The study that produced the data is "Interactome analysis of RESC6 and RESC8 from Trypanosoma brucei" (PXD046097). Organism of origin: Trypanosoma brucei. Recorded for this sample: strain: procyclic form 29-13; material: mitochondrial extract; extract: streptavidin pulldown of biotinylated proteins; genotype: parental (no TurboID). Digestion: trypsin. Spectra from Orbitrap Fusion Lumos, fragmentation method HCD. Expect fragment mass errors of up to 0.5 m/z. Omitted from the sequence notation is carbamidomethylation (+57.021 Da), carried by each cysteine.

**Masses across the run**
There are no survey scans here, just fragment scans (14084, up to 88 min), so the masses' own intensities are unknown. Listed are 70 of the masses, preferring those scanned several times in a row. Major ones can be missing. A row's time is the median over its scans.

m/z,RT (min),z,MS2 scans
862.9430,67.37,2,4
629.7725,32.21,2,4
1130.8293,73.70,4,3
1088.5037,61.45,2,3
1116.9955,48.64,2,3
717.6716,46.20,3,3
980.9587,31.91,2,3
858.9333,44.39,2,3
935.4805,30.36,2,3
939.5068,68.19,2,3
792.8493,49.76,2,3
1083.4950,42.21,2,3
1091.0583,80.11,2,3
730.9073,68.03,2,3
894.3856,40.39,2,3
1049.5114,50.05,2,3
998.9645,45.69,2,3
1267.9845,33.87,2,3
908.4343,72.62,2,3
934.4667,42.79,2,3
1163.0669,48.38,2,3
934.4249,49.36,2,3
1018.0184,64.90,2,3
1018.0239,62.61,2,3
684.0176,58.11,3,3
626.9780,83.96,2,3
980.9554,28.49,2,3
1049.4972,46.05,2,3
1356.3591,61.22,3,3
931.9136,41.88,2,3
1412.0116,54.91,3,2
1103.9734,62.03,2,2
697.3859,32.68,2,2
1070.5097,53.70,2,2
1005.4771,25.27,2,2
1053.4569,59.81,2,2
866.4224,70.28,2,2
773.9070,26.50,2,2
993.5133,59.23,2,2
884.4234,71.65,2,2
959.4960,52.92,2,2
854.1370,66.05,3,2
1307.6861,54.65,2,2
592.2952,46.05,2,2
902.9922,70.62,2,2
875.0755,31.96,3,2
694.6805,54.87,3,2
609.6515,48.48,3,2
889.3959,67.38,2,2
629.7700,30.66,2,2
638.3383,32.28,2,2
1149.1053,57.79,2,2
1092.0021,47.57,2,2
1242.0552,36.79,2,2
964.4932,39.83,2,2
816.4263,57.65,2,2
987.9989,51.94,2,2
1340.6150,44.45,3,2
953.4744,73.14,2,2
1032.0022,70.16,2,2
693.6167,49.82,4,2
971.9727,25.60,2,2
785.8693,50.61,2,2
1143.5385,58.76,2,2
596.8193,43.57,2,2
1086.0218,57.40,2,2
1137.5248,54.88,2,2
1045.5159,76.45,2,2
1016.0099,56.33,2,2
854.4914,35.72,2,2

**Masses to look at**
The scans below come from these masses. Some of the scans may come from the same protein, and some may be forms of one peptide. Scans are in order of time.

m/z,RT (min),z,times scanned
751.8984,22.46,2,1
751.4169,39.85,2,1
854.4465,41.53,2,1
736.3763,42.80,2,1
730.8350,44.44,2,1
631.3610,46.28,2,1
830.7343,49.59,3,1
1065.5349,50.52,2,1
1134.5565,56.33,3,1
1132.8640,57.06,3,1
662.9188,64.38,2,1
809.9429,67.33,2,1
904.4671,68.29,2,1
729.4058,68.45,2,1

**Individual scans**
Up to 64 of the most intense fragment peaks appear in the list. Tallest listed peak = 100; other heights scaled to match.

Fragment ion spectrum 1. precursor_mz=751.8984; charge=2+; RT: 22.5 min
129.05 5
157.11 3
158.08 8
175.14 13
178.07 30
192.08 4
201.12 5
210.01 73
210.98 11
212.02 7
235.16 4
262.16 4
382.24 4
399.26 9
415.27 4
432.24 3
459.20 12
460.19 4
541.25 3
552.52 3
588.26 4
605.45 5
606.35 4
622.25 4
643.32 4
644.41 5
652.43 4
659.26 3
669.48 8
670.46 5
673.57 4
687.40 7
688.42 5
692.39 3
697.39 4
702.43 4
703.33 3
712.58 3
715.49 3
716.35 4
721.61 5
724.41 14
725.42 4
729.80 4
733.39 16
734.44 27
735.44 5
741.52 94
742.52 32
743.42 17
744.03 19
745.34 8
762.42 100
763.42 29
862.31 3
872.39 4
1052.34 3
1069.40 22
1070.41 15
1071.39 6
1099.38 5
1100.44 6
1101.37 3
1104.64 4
Best hit: RVTIVGDPHEHSR [high, 90%]
From: Lanosterol 14-alpha-demethylase (Tb11.02.4080, Q385E8)
Annotation: 129.05 a1; 157.11 y1-18; 158.08 y1-17; 175.14 y1; 262.16 y2; 399.26 y3; 552.52 b5-17; 724.41 b7-17; 725.42 b7-17 iso1; 741.52 b7; 742.52 b7 iso1; 745.34 y6-17; 762.42 y6; 763.42 y6 iso1; 1104.64 b10

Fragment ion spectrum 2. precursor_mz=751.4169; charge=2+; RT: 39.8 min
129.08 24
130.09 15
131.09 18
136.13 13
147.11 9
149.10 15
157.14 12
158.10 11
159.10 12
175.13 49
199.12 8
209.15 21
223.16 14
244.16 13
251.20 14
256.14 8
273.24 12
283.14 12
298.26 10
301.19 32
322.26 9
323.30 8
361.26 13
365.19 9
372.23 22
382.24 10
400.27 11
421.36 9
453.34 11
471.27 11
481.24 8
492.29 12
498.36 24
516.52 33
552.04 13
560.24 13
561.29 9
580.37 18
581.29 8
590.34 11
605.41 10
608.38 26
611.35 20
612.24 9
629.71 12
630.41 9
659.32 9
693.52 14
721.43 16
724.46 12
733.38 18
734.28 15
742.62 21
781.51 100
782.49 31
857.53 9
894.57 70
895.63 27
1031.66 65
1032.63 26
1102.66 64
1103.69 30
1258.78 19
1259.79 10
Best hit: SGVGVAHLGILHADR [very high, 99%]
From: V-type proton ATPase proteolipid subunit (Tb10.100.0090, Q38CL8)
Annotation: 157.14 y1-18; 175.13 y1; 244.16 b3; 273.24 a4; 283.14 b4-18; 301.19 b4; 361.26 y3; 372.23 a5; 382.24 b5-18; 400.27 b5; 453.34 b6-18; 471.27 b6; 481.24 y4-17; 498.36 y4; 516.52 y9^2; 552.04 y10^2; 580.37 a7; 590.34 b7-18; 608.38 b7; 611.35 y5; 612.24 y5 iso1; 721.43 b8; 724.46 y6; 742.62 precursor-18^2; 781.51 y7; 782.49 y7 iso1; 894.57 y8; 895.63 y8 iso1; 1031.66 y9; 1032.63 y9 iso1; 1102.66 y10; 1103.69 y10 iso1; 1258.78 y12; 1259.79 y12 iso1

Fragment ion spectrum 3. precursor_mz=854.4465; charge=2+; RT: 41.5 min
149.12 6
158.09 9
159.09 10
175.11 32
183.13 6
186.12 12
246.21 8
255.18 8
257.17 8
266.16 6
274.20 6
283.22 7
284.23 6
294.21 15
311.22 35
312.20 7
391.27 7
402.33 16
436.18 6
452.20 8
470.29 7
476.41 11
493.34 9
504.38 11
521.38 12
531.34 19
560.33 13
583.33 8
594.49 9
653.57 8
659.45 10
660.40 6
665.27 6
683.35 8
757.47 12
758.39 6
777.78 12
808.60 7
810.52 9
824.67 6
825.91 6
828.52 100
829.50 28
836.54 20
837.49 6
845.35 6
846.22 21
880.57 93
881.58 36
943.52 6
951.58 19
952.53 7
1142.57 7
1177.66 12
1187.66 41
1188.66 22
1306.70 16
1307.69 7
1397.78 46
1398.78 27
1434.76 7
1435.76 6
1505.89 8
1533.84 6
Best hit: GPRPIPFDAPEEQVR [very high, 99%]
From: Uncharacterized protein (Tb10.61.2210, Q388F2)
Annotation: 158.09 y1-17; 175.11 y1; 257.17 y2-17; 274.20 y2; 283.22 a3; 294.21 b3-17; 311.22 b3; 391.27 b4-17; 402.33 y3; 476.41 b9^2; 493.34 a5; 504.38 b5-17; 521.38 b5; 531.34 y4; 594.49 y10^2; 660.40 y5; 757.47 y6; 758.39 y6 iso1; 777.78 y13^2; 810.52 y7-18; 828.52 y7; 829.50 y7 iso1; 880.57 b8; 881.58 b8 iso1; 943.52 y8; 951.58 b9; 952.53 b9 iso1; 1177.66 b11; 1187.66 y10; 1188.66 y10 iso1; 1306.70 b12; 1307.69 b12 iso1; 1397.78 y12; 1398.78 y12 iso1; 1434.76 b13; 1435.76 b13 iso1; 1505.89 a14; 1533.84 b14

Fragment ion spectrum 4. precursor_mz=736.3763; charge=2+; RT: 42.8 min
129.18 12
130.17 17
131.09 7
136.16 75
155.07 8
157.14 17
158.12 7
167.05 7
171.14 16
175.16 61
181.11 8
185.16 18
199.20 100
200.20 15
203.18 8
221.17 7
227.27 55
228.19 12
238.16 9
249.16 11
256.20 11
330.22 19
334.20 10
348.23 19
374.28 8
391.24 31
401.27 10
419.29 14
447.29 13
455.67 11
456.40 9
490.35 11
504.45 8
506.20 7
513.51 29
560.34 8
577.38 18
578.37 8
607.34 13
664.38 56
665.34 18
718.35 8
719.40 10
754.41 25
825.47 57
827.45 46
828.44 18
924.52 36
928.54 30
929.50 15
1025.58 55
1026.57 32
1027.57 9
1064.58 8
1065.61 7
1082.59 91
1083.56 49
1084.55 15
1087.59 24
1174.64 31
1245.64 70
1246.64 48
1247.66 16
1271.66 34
Best hit: ILYGPTYSSVTDR [very high, 99%]
From: Radial spoke protein RSP9 (Tb08.12O16.380, Q57YF0)
Annotation: 136.16 imm(Y); 157.14 y1-18; 175.16 y1; 199.20 a2; 227.27 b2; 374.28 y3-17; 391.24 y3; 419.29 a4; 447.29 b4; 490.35 y4; 504.45 y9-18^2; 513.51 y9^2; 560.34 y5-17; 577.38 y5; 578.37 y5 iso1; 664.38 y6; 665.34 y6 iso1; 827.45 y7; 828.44 y7 iso1; 928.54 y8; 929.50 y8 iso1; 1025.58 y9; 1026.57 y9 iso1; 1064.58 y10-18; 1082.59 y10; 1083.56 y10 iso1; 1245.64 y11; 1246.64 y11 iso1

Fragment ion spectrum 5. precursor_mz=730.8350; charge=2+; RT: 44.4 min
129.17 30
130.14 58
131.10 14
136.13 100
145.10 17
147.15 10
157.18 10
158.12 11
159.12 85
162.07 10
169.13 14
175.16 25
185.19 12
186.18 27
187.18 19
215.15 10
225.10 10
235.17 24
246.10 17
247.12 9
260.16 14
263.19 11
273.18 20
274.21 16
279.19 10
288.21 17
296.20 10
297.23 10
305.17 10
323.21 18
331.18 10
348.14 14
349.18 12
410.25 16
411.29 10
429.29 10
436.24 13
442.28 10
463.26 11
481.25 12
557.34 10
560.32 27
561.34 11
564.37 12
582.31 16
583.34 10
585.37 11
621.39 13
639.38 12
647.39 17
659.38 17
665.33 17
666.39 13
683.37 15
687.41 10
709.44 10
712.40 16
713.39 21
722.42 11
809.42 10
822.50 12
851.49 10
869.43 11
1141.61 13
Best hit: unassigned

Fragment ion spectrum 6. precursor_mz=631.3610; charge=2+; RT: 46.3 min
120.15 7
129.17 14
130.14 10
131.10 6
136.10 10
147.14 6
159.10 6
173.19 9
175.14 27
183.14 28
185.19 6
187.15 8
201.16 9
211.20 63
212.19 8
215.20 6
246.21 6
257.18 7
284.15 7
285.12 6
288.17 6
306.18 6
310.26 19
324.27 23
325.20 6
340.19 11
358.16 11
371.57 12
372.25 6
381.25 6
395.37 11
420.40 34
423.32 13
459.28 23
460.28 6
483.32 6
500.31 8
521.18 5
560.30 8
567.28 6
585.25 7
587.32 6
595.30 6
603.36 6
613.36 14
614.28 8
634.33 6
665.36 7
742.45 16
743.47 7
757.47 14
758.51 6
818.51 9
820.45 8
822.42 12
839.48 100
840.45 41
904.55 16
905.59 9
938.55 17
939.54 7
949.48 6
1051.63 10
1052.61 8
Best hit: LPIVPPADFHR [very high, 99%]
From: Paraflagellar rod component (Tb08.30K1.530, Q57TU7)
Annotation: 120.15 imm(F); 175.14 y1; 183.14 a2; 211.20 b2; 306.18 b3-18; 324.27 b3; 395.37 a4; 420.40 y7^2; 423.32 b4; 459.28 y3; 460.28 y3 iso1; 742.45 y6; 743.47 y6 iso1; 822.42 y7-17; 839.48 y7; 840.45 y7 iso1; 938.55 y8; 939.54 y8 iso1; 1051.63 y9; 1052.61 y9 iso1

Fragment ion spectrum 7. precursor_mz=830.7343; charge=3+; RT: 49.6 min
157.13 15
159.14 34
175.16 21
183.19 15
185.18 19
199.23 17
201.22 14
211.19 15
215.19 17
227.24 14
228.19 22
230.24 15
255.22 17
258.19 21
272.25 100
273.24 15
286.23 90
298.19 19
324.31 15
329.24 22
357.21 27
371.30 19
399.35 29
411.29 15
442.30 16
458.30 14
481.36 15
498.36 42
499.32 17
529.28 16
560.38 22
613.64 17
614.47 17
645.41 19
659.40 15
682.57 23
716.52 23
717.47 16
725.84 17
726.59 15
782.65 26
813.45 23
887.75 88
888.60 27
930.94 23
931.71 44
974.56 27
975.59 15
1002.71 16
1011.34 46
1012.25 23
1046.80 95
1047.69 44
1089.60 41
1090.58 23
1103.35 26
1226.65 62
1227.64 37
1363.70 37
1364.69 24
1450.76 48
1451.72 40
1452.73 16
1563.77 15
Best hit: GDIIACSPLLSHHDEEAFPEPR [very high, 99%]
From: Lanosterol 14-alpha-demethylase (Tb11.02.4080, Q385E8)
Annotation: 157.13 y1-18; 175.16 y1; 201.22 y3^2; 255.22 y2-17; 258.19 a3; 272.25 y2; 286.23 b3; 371.30 a4; 399.35 b4; 481.36 y4-17; 498.36 y4; 499.32 y4 iso1; 645.41 y5; 682.57 y11^2; 716.52 y6; 725.84 y12^2; 782.65 y13^2; 887.75 y15^2; 930.94 y16^2; 974.56 y8; 975.59 y8 iso1; 1011.34 y17^2; 1046.80 y18^2; 1089.60 y9; 1090.58 y9 iso1; 1103.35 y19^2; 1226.65 y10; 1227.64 y10 iso1; 1363.70 y11; 1364.69 y11 iso1; 1450.76 y12; 1451.72 y12 iso1; 1563.77 y13

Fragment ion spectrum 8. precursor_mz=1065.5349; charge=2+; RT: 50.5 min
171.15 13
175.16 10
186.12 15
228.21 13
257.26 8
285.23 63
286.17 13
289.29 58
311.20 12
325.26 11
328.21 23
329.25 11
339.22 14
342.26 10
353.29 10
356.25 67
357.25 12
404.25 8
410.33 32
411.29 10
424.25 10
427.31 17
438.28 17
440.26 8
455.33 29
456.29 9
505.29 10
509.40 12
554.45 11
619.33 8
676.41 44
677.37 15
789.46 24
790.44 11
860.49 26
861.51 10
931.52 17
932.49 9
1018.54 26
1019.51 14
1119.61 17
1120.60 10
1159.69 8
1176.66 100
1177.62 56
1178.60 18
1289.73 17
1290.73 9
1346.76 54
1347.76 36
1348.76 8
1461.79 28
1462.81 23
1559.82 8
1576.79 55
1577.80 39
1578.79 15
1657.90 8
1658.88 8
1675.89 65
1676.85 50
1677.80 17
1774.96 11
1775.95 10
Best hit: GLNAVVDDGIGTSAALGNTDNR [very high, 99%]
From: Uncharacterized protein (Tb10.61.2210, Q388F2)
Annotation: 171.15 b2; 175.16 y1; 257.26 a3; 285.23 b3; 289.29 y2; 328.21 a4; 339.22 b4-17; 356.25 b4; 357.25 b4 iso1; 404.25 y3; 427.31 a5; 438.28 b5-17; 455.33 b5; 456.29 b5 iso1; 505.29 y4; 554.45 b6; 619.33 y5; 676.41 y6; 677.37 y6 iso1; 789.46 y7; 790.44 y7 iso1; 860.49 y8; 861.51 y8 iso1; 931.52 y9; 932.49 y9 iso1; 1018.54 y10; 1019.51 y10 iso1; 1119.61 y11; 1120.60 y11 iso1; 1159.69 y12-17; 1176.66 y12; 1177.62 y12 iso1; 1289.73 y13; 1290.73 y13 iso1; 1346.76 y14; 1347.76 y14 iso1; 1461.79 y15; 1462.81 y15 iso1; 1559.82 y16-17; 1576.79 y16; 1577.80 y16 iso1; 1657.90 y17-18; 1675.89 y17; 1676.85 y17 iso1; 1774.96 y18; 1775.95 y18 iso1

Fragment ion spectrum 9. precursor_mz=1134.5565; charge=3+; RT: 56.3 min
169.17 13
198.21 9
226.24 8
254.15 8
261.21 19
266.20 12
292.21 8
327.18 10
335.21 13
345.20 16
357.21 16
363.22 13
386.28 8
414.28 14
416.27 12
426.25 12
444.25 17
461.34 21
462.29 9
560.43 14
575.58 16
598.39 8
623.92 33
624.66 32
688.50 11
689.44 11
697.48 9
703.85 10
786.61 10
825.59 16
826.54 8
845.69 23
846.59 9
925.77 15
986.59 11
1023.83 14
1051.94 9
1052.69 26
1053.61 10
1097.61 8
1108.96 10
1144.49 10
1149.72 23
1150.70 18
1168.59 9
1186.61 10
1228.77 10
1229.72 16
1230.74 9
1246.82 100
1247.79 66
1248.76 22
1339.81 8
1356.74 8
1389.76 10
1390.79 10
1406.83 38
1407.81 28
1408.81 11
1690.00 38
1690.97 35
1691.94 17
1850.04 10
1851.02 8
Best hit: ASGFAGSM[+15.9949]FGSVALGSVCPSLCPPGGIHQVT[-18.0106]INK [very low, 15%]; ASGFAGSM[+15.9949]FGSVALGS[-18.0106]VCPSLCPPGGIHQVTINK [very low, 10%]; ASGFAGSM[+15.9949]FGSVALGSVCPS[-18.0106]LCPPGGIHQVTINK [very low, 5%]
Same sequence; the site is what is uncertain.
Annotation for the leading candidate: 198.21 b3-18; 261.21 y2; 335.21 a4; 345.20 b4-18; 357.21 y3-17; 363.22 b4; 416.27 b5-18; 1023.83 y19^2; 1051.94 y20^2; 1097.61 b12-18; 1108.96 y21^2; 1144.49 y22^2; 1168.59 b13-18 or b24-18^2; 1186.61 b13; 1356.74 b15

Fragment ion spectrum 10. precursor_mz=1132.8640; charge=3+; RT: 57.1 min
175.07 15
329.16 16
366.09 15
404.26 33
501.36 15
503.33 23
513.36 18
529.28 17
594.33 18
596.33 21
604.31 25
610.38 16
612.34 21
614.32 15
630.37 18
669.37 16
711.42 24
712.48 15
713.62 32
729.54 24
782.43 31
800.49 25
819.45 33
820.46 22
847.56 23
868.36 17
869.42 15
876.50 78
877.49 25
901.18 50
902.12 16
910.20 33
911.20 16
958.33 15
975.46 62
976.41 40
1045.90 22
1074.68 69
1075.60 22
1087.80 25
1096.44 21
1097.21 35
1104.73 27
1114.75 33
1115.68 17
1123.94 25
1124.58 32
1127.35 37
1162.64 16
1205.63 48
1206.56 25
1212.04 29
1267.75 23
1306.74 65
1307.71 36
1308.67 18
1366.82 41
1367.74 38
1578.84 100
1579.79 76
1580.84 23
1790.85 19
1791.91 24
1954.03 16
Best hit: SYDFQLLRDEVPDPDYHTMVVGPTASQCR [very high, 99%]
From: Lanosterol 14-alpha-demethylase (Tb11.02.4080, Q385E8)
Annotation: 175.07 y1; 366.09 b3; 513.36 b4; 604.31 y5-17; 819.45 y7; 820.46 y7 iso1; 876.50 y8; 877.49 y8 iso1; 901.18 y16-18^2; 910.20 y16^2; 975.46 y9; 976.41 y9 iso1; 1045.90 b17^2; 1074.68 y10; 1075.60 y10 iso1; 1087.80 b18-18^2; 1096.44 b18^2; 1205.63 y11; 1206.56 y11 iso1; 1212.04 b20^2; 1267.75 b10; 1306.74 y12; 1307.71 y12 iso1; 1366.82 b11; 1367.74 b11 iso1; 1578.84 b13; 1579.79 b13 iso1; 1790.85 b15; 1791.91 b15 iso1; 1954.03 b16

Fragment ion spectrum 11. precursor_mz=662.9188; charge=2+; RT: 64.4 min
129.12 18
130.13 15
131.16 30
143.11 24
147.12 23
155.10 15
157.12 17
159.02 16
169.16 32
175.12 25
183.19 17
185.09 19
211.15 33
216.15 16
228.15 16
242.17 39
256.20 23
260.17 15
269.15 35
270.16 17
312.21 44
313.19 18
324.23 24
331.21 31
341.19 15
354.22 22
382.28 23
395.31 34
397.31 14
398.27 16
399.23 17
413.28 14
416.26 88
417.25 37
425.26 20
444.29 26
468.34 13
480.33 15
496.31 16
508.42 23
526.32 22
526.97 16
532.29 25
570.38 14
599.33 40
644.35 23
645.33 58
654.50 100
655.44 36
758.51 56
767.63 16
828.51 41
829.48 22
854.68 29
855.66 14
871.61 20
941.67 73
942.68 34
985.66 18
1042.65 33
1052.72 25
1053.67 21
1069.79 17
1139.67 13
Best hit: AALQSSLPLLALK [very high, 99%]
From: Radial spoke protein RSP9 (Tb08.12O16.380, Q57YF0)
Annotation: 129.12 y1-18; 143.11 b2; 147.12 y1; 228.15 a3; 242.17 y2-18; 256.20 b3; 260.17 y2; 331.21 y3; 444.29 y4; 654.50 y6; 655.44 y6 iso1; 767.63 y7; 854.68 y8; 855.66 y8 iso1; 941.67 y9; 942.68 y9 iso1; 1052.72 y10-17; 1053.67 y10-17 iso1; 1069.79 y10

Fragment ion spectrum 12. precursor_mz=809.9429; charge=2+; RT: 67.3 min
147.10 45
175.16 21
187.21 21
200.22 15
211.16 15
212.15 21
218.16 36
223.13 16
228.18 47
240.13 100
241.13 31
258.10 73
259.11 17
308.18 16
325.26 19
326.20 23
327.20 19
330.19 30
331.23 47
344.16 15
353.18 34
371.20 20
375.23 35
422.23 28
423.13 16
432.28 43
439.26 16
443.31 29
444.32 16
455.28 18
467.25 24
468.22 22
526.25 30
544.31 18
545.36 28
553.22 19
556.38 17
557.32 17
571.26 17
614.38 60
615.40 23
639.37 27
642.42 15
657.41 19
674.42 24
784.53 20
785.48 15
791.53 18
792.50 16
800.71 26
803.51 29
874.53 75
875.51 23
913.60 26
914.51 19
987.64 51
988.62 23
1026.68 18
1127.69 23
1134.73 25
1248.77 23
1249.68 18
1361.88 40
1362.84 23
Best hit: EQLNFLAEELTIAK [very high, 99%]
From: Lanosterol 14-alpha-demethylase (Tb11.02.4080, Q385E8)
Annotation: 147.10 y1; 200.22 y2-18; 218.16 y2; 240.13 b2-18; 258.10 b2; 331.23 y3; 353.18 b3-18; 371.20 b3; 432.28 y4; 467.25 b4-18; 545.36 y5; 614.38 b5-18; 615.40 b5-18 iso1; 657.41 y6-17; 674.42 y6; 803.51 y7; 874.53 y8; 875.51 y8 iso1; 987.64 y9; 988.62 y9 iso1; 1134.73 y10; 1248.77 y11; 1249.68 y11 iso1; 1361.88 y12; 1362.84 y12 iso1

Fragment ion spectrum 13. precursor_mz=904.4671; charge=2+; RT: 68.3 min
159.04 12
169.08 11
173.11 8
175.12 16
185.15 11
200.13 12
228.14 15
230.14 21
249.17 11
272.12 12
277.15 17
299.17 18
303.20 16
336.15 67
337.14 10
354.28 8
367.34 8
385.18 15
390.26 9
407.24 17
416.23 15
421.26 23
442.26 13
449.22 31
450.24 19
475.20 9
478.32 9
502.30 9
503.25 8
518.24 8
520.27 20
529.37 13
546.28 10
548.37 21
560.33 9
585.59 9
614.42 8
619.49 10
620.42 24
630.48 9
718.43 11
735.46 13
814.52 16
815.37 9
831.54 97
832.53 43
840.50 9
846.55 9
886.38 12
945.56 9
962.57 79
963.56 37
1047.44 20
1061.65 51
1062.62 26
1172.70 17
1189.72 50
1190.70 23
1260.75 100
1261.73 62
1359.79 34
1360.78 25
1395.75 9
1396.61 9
Best hit: GDYLVAQVMPNGLFGAR [very high, 99%]
From: Radial spoke protein RSP9 (Tb08.12O16.380, Q57YF0)
Annotation: 173.11 b2; 175.12 y1; 228.14 y2-18; 303.20 y3; 336.15 b3; 416.23 y8^2; 421.26 a4; 449.22 b4; 520.27 a5; 548.37 b5; 619.49 b6; 620.42 y6; 814.52 y8-17; 815.37 y8-17 iso1; 831.54 y8; 832.53 y8 iso1; 846.55 b8; 945.56 y9-17; 962.57 y9; 963.56 y9 iso1; 1061.65 y10; 1062.62 y10 iso1; 1172.70 y11-17; 1189.72 y11; 1190.70 y11 iso1; 1260.75 y12; 1261.73 y12 iso1; 1359.79 y13; 1360.78 y13 iso1

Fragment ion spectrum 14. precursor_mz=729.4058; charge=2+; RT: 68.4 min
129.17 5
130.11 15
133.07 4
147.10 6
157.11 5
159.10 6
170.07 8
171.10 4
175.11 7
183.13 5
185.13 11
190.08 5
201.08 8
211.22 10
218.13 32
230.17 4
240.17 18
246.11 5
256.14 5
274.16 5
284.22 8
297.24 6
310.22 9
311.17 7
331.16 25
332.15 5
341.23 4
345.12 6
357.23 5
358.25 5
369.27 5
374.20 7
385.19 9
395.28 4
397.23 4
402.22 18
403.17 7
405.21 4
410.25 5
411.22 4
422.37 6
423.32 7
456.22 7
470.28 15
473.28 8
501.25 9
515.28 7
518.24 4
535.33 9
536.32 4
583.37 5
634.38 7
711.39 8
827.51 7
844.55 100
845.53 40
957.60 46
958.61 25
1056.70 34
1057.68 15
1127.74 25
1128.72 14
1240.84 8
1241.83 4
Best hit: GCLAVLPLVLCSR [very high, 99%]
From: Paraflagellar rod component (Tb08.30K1.530, Q57TU7)
Annotation: 157.11 y1-18; 175.11 y1; 190.08 a2; 201.08 b2-17; 218.13 b2; 331.16 b3; 374.20 a4; 385.19 b4-17; 402.22 b4; 403.17 b4 iso1; 405.21 y3-17; 422.37 y3; 470.28 y8-18^2; 473.28 a5; 501.25 b5; 518.24 y4-17; 535.33 y4; 536.32 y4 iso1; 634.38 y5; 711.39 b7; 827.51 y7-17; 844.55 y7; 845.53 y7 iso1; 957.60 y8; 958.61 y8 iso1; 1056.70 y9; 1057.68 y9 iso1; 1127.74 y10; 1128.72 y10 iso1; 1240.84 y11; 1241.83 y11 iso1

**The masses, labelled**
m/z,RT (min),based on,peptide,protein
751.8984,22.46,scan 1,RVTIVGDPHEHSR,Lanosterol 14-alpha-demethylase (Q385E8)
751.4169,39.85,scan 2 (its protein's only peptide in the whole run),SGVGVAHLGILHADR,V-type proton ATPase proteolipid subunit (Q38CL8) (rests on one peptide)
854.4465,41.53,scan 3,GPRPIPFDAPEEQVR,Uncharacterized protein (Q388F2)
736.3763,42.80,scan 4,ILYGPTYSSVTDR,Tb08.12O16.380
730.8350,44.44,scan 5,unassigned,-
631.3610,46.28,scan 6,LPIVPPADFHR,Tb08.30K1.530
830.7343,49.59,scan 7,GDIIACSPLLSHHDEEAFPEPR,Lanosterol 14-alpha-demethylase (Q385E8)
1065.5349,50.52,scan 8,GLNAVVDDGIGTSAALGNTDNR,Uncharacterized protein (Q388F2)
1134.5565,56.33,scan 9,ASGFAGSM[+15.9949]FGSVALGSVCPSLCPPGGIHQVT[-18.0106]INK (only a guess),-
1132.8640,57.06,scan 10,SYDFQLLRDEVPDPDYHTMVVGPTASQCR,Lanosterol 14-alpha-demethylase (Q385E8)
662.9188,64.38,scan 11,AALQSSLPLLALK,Tb08.12O16.380
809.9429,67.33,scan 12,EQLNFLAEELTIAK,Lanosterol 14-alpha-demethylase (Q385E8)
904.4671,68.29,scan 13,GDYLVAQVMPNGLFGAR,Tb08.12O16.380
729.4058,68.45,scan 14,GCLAVLPLVLCSR,Tb08.30K1.530

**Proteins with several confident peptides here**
- Scans 1, 7, 10 and 12: 4 peptides of Lanosterol 14-alpha-demethylase (Tb11.02.4080, Q385E8). These scans cover residues 76-88, 125-138, 377-398 and 442-470 of its 481 residues.
- Scans 3 and 8: 2 peptides of Uncharacterized protein (Tb10.61.2210, Q388F2). These scans cover residues 171-185 and 300-321 of its 337 residues.
- Scans 4, 11 and 13: 3 peptides of Radial spoke protein RSP9 (Tb08.12O16.380, Q57YF0). These scans cover residues 24-36, 52-68 and 257-269 of its 333 residues.
- Scans 6 and 14: 2 peptides of Paraflagellar rod component (Tb08.30K1.530, Q57TU7). These scans cover residues 66-78 and 312-322 of its 607 residues.